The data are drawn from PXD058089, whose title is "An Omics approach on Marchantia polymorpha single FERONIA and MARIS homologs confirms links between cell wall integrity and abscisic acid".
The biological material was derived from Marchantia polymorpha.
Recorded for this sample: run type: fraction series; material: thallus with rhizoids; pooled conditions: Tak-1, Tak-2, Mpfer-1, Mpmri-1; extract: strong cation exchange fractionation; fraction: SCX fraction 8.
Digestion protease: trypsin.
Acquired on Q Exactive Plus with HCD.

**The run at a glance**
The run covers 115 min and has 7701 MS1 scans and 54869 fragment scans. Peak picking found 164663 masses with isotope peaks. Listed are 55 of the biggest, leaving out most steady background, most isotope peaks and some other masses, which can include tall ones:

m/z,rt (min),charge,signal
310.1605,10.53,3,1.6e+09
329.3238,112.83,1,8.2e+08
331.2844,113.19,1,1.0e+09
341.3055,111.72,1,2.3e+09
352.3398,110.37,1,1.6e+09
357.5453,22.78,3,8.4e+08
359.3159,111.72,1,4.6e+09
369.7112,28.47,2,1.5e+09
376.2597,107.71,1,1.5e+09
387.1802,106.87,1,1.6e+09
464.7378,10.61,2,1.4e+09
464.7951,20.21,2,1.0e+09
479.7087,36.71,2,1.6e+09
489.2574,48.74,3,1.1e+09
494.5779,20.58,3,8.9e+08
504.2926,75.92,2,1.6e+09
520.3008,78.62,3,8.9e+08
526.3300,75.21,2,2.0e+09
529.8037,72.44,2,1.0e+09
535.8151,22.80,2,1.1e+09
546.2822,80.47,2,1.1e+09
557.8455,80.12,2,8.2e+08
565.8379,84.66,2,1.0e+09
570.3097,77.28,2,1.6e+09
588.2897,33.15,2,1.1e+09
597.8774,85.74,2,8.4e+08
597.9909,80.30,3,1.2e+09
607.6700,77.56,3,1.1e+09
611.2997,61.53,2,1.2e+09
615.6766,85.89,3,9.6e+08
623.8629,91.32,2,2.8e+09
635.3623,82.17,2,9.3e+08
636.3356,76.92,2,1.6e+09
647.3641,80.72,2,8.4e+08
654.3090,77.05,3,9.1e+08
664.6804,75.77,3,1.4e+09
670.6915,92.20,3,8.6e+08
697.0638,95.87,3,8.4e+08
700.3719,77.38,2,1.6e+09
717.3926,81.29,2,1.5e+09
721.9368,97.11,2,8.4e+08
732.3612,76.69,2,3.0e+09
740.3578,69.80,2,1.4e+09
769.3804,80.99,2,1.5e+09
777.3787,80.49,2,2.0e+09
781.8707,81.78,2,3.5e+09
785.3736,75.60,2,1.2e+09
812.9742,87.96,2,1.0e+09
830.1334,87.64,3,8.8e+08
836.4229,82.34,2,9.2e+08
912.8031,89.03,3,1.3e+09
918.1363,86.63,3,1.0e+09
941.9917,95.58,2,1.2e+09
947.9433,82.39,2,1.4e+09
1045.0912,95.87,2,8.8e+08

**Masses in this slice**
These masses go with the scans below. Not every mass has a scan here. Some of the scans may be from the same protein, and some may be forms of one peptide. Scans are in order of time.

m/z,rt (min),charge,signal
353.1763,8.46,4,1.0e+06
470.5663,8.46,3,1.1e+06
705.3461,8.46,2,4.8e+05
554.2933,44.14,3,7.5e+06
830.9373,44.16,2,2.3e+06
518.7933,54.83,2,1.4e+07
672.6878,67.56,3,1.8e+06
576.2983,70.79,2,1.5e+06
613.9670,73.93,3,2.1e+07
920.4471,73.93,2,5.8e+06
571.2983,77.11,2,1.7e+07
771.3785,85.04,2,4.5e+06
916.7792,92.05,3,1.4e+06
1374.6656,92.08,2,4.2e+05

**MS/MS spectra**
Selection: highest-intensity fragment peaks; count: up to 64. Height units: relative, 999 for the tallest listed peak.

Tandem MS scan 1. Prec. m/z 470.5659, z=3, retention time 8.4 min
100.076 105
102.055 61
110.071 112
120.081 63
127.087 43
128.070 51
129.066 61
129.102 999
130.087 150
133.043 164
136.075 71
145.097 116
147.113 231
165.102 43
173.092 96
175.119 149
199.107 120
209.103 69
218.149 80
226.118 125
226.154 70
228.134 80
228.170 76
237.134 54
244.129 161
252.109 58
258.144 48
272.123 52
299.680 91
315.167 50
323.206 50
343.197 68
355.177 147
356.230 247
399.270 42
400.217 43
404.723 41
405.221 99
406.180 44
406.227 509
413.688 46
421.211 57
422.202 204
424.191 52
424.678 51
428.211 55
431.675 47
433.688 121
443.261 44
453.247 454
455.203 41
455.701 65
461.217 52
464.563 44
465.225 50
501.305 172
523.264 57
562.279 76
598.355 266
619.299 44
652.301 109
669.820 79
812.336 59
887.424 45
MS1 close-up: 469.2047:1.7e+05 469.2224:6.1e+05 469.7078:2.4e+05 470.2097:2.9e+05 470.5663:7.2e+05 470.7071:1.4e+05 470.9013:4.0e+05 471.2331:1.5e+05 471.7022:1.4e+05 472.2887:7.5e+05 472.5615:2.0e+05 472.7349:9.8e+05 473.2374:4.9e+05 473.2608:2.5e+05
Peak assignments: 147.113 [y1], 501.305 [y4], 598.355 [y5], 299.680 [y5++], 887.424 [y7], 562.279 [y9++], 619.299 [y10++], 669.820 [y11++], 173.092 [b2], 424.191 [b4], 523.264 [b5], 652.301 [b6], 812.336 [b7], 455.203 [b8++], 129.102 [y1-H2O], 130.087 [y1-NH3], 258.144 [y2-H2O], 406.180 [b4-H2O], 145.097 [a2], 464.563 [precursor-H2O+++], 323.206 [internal PPK], 102.055 [imm. E], 110.071 [imm. H], 133.043 [imm. C(cam)]
Best hit: ATNHVEC[Carbamidomethyl]PPKEK
Certainty: 99%
Next best: none found

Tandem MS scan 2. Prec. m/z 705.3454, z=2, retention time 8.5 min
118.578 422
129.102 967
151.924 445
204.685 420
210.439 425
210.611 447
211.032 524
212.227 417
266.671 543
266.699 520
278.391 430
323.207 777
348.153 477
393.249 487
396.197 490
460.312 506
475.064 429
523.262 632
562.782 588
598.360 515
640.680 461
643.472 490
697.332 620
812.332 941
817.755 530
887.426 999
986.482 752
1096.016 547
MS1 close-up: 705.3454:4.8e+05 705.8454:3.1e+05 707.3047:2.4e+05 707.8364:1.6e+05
Same neutral mass as scan 1, at another charge and at about the same time. The peaks in common include scan 1's b5, b7, y5 and y7.
Peak assignments: 598.360 [y5], 887.426 [y7], 986.482 [y8], 523.262 [b5], 812.332 [b7], 129.102 [y1-H2O], 323.207 [internal PPK]
Best hit: ATNHVEC[Carbamidomethyl]PPKEK
Certainty: 90%
Next best: none found

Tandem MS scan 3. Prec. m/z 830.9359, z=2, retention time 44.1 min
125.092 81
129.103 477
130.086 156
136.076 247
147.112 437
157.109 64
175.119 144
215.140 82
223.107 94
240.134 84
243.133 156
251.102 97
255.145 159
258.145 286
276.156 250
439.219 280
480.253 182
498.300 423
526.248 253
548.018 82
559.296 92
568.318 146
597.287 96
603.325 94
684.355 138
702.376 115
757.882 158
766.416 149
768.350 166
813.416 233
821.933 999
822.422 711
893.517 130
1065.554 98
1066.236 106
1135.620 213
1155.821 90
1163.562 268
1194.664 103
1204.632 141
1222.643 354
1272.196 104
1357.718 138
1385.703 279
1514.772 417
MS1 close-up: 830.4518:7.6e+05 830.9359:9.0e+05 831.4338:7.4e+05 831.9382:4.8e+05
Peak assignments: 147.112 [y1], 276.156 [y2], 439.219 [y3], 526.248 [y4], 597.287 [y5], 768.350 [y7], 1163.562 [y11], 766.416 [y14++], 243.133 [b2], 498.300 [b4], 893.517 [b8], 1135.620 [b11], 568.318 [b11++], 1222.643 [b12], 1385.703 [b13], 1514.772 [b14], 757.882 [b14++], 129.103 [y1-H2O], 130.086 [y1-NH3], 258.145 [y2-H2O], 1204.632 [b12-H2O], 603.325 [b12-NH3++], 684.355 [b13-H2O++], 215.140 [a2], 1357.718 [a13], 821.933 [precursor-H2O++], 822.422 [precursor-NH3++], 223.107 [internal SY-CO], 251.102 [internal SY], 136.076 [imm. Y]
Best hit: EIVRPGLQGNASYEK
Certainty: 99%
Next best: none found

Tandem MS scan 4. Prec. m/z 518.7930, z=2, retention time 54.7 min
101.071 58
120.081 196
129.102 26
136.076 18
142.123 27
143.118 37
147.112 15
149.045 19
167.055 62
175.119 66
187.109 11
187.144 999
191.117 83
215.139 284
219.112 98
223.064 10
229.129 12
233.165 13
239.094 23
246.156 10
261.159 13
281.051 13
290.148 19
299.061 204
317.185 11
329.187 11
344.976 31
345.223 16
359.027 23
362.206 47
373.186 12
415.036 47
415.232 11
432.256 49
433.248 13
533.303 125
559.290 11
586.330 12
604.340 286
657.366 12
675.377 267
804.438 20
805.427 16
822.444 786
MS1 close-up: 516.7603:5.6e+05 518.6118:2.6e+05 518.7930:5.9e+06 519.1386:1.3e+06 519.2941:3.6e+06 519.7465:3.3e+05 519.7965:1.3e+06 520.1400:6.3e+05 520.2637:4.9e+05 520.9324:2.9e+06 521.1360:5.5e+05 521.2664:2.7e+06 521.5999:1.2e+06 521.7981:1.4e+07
Peak assignments: 175.119 [y1], 246.156 [y2], 345.223 [y3], 432.256 [y4], 533.303 [y5], 604.340 [y6], 675.377 [y7], 822.444 [y8], 215.139 [b2], 362.206 [b3], 433.248 [b4], 229.129 [y2-NH3], 586.330 [y6-H2O], 657.366 [y7-H2O], 329.187 [y7-H2O++], 804.438 [y8-H2O], 415.232 [b4-H2O], 187.144 [a2], 187.109 [internal SV], 191.117 [internal FA-CO], 219.112 [internal FA], 233.165 [internal IF-CO], 261.159 [internal IF], 290.148 [internal FAA], 120.081 [imm. F]
Best hit: TIFAATSVAR
Certainty: 99%
Next best: none found

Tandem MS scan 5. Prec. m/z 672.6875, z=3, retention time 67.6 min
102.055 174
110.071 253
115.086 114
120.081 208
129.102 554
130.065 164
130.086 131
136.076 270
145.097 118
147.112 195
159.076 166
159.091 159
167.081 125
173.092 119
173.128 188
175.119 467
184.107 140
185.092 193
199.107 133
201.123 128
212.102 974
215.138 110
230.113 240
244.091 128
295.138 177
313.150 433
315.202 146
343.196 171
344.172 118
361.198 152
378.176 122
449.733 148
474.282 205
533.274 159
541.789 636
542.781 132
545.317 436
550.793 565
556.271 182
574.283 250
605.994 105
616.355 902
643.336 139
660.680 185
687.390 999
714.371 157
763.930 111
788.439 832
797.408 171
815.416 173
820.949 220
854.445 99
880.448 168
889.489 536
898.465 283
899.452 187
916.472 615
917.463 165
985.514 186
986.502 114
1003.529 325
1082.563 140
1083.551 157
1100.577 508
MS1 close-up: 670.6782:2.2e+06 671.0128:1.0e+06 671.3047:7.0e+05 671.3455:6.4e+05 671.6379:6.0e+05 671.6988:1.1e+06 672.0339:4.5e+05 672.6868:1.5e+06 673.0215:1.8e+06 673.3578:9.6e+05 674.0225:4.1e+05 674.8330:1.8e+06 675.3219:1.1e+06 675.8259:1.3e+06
Peak assignments: 175.119 [y1], 361.198 [y2], 474.282 [y3], 545.317 [y4], 616.355 [y5], 687.390 [y6], 788.439 [y7], 889.489 [y8], 1003.529 [y9], 1100.577 [y10], 550.793 [y10++], 159.076 [b2], 230.113 [b3], 343.196 [b4], 643.336 [b7], 714.371 [b8], 815.416 [b9], 916.472 [b10], 344.172 [y2-NH3], 985.514 [y9-H2O], 986.502 [y9-NH3], 1082.563 [y10-H2O], 1083.551 [y10-NH3], 541.789 [y10-H2O++], 212.102 [b3-H2O], 797.408 [b9-H2O], 898.465 [b10-H2O], 899.452 [b10-NH3], 449.733 [b10-H2O++], 315.202 [a4], 145.097 [internal AT-CO], 173.092 [internal AT], 199.107 [internal TP], 244.091 [internal GDA], 295.138 [internal TPN-H2O], 313.150 [internal TPN], 556.271 [internal PNTTAA], 159.091 [imm. W]
Best hit: ASALKGDATTPNTTAAALWR
Certainty: 99%
Next best: none found

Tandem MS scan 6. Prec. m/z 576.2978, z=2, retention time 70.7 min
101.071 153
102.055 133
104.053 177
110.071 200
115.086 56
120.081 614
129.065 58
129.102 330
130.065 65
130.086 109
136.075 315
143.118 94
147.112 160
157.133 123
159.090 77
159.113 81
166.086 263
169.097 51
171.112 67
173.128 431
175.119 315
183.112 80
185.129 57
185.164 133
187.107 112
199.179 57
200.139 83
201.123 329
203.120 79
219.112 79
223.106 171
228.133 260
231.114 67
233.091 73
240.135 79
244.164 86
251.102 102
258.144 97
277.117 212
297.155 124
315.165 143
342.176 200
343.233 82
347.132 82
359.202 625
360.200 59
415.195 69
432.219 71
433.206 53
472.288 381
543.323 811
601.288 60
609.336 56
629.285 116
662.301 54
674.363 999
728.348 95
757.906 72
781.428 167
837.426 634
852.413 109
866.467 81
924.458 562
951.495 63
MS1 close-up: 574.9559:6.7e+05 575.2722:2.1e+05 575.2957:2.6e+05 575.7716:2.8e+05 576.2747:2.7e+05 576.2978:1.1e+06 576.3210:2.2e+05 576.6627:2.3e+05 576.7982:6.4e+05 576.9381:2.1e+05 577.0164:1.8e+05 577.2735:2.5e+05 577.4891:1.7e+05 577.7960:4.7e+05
Peak assignments: 175.119 [y1], 359.202 [y3], 472.288 [y4], 543.323 [y5], 674.363 [y6], 837.426 [y7], 924.458 [y8], 228.133 [b3], 315.165 [b4], 342.176 [y3-NH3], 297.155 [b4-H2O], 662.301 [b7-H2O], 200.139 [a3], 143.118 [internal GL-CO], 157.133 [internal AL-CO], 171.112 [internal GL], 173.128 [internal LS-CO], 183.112 [internal LS-H2O], 185.129 [internal AL], 201.123 [internal LS], 223.106 [internal SY-CO], 233.091 [internal SY-H2O], 240.135 [internal GLS-H2O], 251.102 [internal SY], 258.144 [internal GLS], 104.053 [imm. M], 136.075 [imm. Y]
Best hit: GGLSYMALPSR
Certainty: 99%
Next best: none found

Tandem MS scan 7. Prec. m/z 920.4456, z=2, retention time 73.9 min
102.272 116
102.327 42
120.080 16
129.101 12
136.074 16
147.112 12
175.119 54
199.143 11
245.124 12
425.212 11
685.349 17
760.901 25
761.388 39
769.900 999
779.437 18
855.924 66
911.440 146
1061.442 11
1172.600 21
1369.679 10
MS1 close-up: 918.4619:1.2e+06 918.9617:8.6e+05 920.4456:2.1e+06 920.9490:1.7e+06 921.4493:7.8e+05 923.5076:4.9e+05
Peak assignments: 175.119 [y1], 425.212 [y3], 779.437 [y6], 769.900 [y12++], 855.924 [y14++], 1061.442 [b9], 245.124 [y2-NH3], 760.901 [y12-H2O++], 761.388 [y12-NH3++], 911.440 [precursor-H2O++], 120.080 [imm. F], 136.074 [imm. Y]
Best hit: EGDPTFREELIQYSR
Certainty: 90%
Next best: none found

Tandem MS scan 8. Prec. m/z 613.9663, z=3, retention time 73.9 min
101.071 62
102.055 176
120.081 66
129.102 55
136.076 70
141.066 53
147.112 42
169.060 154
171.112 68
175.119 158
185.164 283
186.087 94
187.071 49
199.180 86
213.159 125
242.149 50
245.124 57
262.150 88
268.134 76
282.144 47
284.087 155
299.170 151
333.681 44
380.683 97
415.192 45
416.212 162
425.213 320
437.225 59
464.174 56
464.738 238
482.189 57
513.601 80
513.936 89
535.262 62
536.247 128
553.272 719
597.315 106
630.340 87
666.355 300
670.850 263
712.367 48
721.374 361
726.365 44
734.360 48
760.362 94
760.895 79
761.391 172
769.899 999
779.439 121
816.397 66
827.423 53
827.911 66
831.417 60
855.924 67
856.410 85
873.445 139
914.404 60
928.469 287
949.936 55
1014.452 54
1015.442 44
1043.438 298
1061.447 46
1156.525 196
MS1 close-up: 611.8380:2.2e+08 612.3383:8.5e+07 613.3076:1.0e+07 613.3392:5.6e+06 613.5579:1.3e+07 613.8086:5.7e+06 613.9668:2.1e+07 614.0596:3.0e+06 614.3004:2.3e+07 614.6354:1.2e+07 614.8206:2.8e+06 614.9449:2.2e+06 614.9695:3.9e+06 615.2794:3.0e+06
Same neutral mass as scan 7, at another charge and at about the same time. Recurring here: scan 7's b9, y1, y3, y6, y12++ and y14++.
Peak assignments: 175.119 [y1], 262.150 [y2], 425.213 [y3], 553.272 [y4], 666.355 [y5], 333.681 [y5++], 779.439 [y6], 597.315 [y9++], 670.850 [y10++], 721.374 [y11++], 769.899 [y12++], 513.601 [y12+++], 855.924 [y14++], 187.071 [b2], 1061.447 [b9], 245.124 [y2-NH3], 535.262 [y4-H2O], 536.247 [y4-NH3], 268.134 [y4-H2O++], 712.367 [y11-H2O++], 760.895 [y12-H2O++], 761.391 [y12-NH3++], 169.060 [b2-H2O], 284.087 [b3-H2O], 482.189 [b5-H2O], 914.404 [b8-H2O], 1043.438 [b9-H2O], 1156.525 [b10-H2O], 102.055 [a1], 242.149 [internal IQ], 415.192 [internal REE], 760.362 [internal PTFREE], 101.071 [imm. Q], 120.081 [imm. F], 136.076 [imm. Y], 513.936 [y12+++ isotope]
Best hit: EGDPTFREELIQYSR
Certainty: 99%
Next best: none found
Likely co-fragmented peptide: QGIPPPSMPFR/2 at m/z 613.82, with 186.087 [b2], 299.170 [b3], 734.360 [y6], 831.417 [y7], 928.469 [y8]

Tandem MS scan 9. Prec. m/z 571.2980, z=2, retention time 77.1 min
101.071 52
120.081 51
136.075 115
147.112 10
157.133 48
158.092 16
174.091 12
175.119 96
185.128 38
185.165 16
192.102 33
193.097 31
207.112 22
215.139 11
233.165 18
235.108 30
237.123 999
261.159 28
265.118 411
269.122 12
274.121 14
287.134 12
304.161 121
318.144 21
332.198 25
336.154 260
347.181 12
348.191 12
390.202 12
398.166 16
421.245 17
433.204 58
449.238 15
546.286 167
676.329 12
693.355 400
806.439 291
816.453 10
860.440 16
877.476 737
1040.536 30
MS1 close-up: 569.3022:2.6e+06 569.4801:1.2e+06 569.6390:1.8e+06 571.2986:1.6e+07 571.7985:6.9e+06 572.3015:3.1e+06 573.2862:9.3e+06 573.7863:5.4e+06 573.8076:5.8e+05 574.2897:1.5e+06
Peak assignments: 175.119 [y1], 304.161 [y2], 433.204 [y3], 546.286 [y4], 693.355 [y5], 347.181 [y5++], 806.439 [y6], 877.476 [y7], 1040.536 [y8], 265.118 [b2], 336.154 [b3], 449.238 [b4], 158.092 [y1-NH3], 287.134 [y2-NH3], 676.329 [y5-NH3], 318.144 [b3-H2O], 237.123 [a2], 421.245 [a4], 157.133 [internal AL-CO], 185.128 [internal AL], 207.112 [internal YA-CO], 233.165 [internal LF-CO], 235.108 [internal YA], 261.159 [internal LF], 332.198 [internal ALF], 348.191 [internal YAL], 390.202 [internal FLE], 120.081 [imm. F], 136.075 [imm. Y]
Best hit: TYALFLEER
Certainty: 99%
Next best: none found

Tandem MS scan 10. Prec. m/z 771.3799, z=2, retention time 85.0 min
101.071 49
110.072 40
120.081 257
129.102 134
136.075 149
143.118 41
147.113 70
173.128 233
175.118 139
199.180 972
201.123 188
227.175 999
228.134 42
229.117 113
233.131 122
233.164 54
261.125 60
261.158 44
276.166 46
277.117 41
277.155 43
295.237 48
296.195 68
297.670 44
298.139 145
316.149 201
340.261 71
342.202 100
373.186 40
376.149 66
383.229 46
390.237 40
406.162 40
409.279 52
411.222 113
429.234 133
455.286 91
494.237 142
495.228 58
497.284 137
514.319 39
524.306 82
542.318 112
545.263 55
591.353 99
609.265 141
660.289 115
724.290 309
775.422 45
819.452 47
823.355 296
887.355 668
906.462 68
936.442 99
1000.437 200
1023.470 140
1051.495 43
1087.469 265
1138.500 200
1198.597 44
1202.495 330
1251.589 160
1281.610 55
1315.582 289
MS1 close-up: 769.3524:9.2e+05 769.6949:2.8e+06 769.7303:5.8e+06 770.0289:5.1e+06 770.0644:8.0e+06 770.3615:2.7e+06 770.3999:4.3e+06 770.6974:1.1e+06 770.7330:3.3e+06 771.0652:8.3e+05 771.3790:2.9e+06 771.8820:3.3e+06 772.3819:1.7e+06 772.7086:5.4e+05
Peak assignments: 175.118 [y1], 276.166 [y2], 494.237 [y4], 609.265 [y5], 724.290 [y6], 887.355 [y7], 1000.437 [y8], 1087.469 [y9], 1202.495 [y10], 1315.582 [y11], 227.175 [b2], 340.261 [b3], 455.286 [b4], 542.318 [b5], 545.263 [y5-CH4SO], 660.289 [y6-CH4SO], 823.355 [y7-CH4SO], 936.442 [y8-CH4SO], 1023.470 [y9-CH4SO], 1138.500 [y10-CH4SO], 1251.589 [y11-CH4SO], 524.306 [b5-H2O], 199.180 [a2], 514.319 [a5], 173.128 [internal SL-CO], 201.123 [internal SL], 229.117 [internal LD], 277.155 [internal LY], 298.139 [internal LDS-H2O], 316.149 [internal LDS], 342.202 [internal LLD], 429.234 [internal LLDS], 136.075 [imm. Y]
Best hit: LLLDSLYDDAM[Oxidation]TR
Certainty: 99%
Next best: none found

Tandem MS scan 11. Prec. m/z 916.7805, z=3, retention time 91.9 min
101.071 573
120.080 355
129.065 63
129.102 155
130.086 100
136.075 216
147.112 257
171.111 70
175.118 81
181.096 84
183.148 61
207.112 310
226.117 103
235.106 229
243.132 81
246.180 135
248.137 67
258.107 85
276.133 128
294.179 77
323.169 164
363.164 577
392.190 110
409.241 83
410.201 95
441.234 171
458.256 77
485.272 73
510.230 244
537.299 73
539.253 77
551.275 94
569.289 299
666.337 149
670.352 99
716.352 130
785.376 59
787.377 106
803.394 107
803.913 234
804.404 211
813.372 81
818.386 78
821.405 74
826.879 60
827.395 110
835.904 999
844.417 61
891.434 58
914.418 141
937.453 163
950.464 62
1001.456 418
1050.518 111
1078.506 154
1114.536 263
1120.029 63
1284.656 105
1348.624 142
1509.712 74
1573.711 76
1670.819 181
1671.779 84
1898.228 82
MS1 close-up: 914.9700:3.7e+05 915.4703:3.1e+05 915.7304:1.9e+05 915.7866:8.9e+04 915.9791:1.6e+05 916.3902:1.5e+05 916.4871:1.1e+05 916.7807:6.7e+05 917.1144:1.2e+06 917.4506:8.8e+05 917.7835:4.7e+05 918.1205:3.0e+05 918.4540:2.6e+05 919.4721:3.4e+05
Peak assignments: 147.112 [y1], 246.180 [y2], 409.241 [y3], 537.299 [y4], 666.337 [y5], 813.372 [y6], 914.418 [y7], 1001.456 [y8], 1114.536 [y9], 1348.624 [y11], 787.377 [y13++], 835.904 [y14++], 235.106 [b2], 363.164 [b3], 510.230 [b4], 821.405 [b7], 950.464 [b8], 1078.506 [b9], 129.102 [y1-H2O], 130.086 [y1-NH3], 937.453 [y8-CH4SO], 827.395 [y14-NH3++], 803.394 [b7-H2O], 207.112 [a2], 1050.518 [a9], 226.117 [internal QP], 243.132 [internal LE], 248.137 [internal FQ-CO], 258.107 [internal EQ], 276.133 [internal FQ], 323.169 [internal QPP], 410.201 [internal PPQS], 441.234 [internal PTLE], 569.289 [internal PTLEQ], 670.352 [internal PPQSFL], 101.071 [imm. Q], 120.080 [imm. F], 136.075 [imm. Y]
Best hit: SFQFPTLEQPPQSFLSTM[Oxidation]EQYVK
Certainty: 99%
Next best: none found

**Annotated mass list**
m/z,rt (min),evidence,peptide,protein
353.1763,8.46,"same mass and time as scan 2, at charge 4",ATNHVEC[Carbamidomethyl]PPKEK,ENTH domain-containing protein (A0A176WT54)
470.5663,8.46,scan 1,ATNHVEC[Carbamidomethyl]PPKEK,ENTH domain-containing protein (A0A176WT54)
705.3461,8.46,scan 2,ATNHVEC[Carbamidomethyl]PPKEK,ENTH domain-containing protein (A0A176WT54)
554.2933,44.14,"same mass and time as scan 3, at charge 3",EIVRPGLQGNASYEK,RRM Nup35-type domain-containing protein (A0A176VRB3)
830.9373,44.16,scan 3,EIVRPGLQGNASYEK,RRM Nup35-type domain-containing protein (A0A176VRB3)
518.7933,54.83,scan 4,TIFAATSVAR,ENTH domain-containing protein (A0A176WT54)
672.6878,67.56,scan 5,ASALKGDATTPNTTAAALWR,RRM Nup35-type domain-containing protein (A0A176VRB3)
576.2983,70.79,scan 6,GGLSYMALPSR,RRM Nup35-type domain-containing protein (A0A176VRB3)
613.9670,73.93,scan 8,EGDPTFREELIQYSR,ENTH domain-containing protein (A0A176WT54)
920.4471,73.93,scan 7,EGDPTFREELIQYSR,ENTH domain-containing protein (A0A176WT54)
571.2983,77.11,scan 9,TYALFLEER,ENTH domain-containing protein (A0A176WT54)
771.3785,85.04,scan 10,LLLDSLYDDAM[Oxidation]TR,ENTH domain-containing protein (A0A176WT54)
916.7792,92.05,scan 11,SFQFPTLEQPPQSFLSTM[Oxidation]EQYVK,ENTH domain-containing protein (A0A176WT54)
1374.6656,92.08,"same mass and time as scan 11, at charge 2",SFQFPTLEQPPQSFLSTM[Oxidation]EQYVK,ENTH domain-containing protein (A0A176WT54)

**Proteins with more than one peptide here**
- Scans 1, 2, 4, 7, 8, 9, 10 and 11: 6 peptides of ENTH domain-containing protein (AXG93_3524s1160, A0A176WT54). These scans cover residues 271-282, 286-295, 333-347, 375-383, 518-540 and 713-725 of its 844 residues.
- Scans 3, 5 and 6: 3 peptides of RRM Nup35-type domain-containing protein (AXG93_4703s1020, A0A176VRB3). These scans cover residues 144-163, 298-312 and 403-413 of its 465 residues.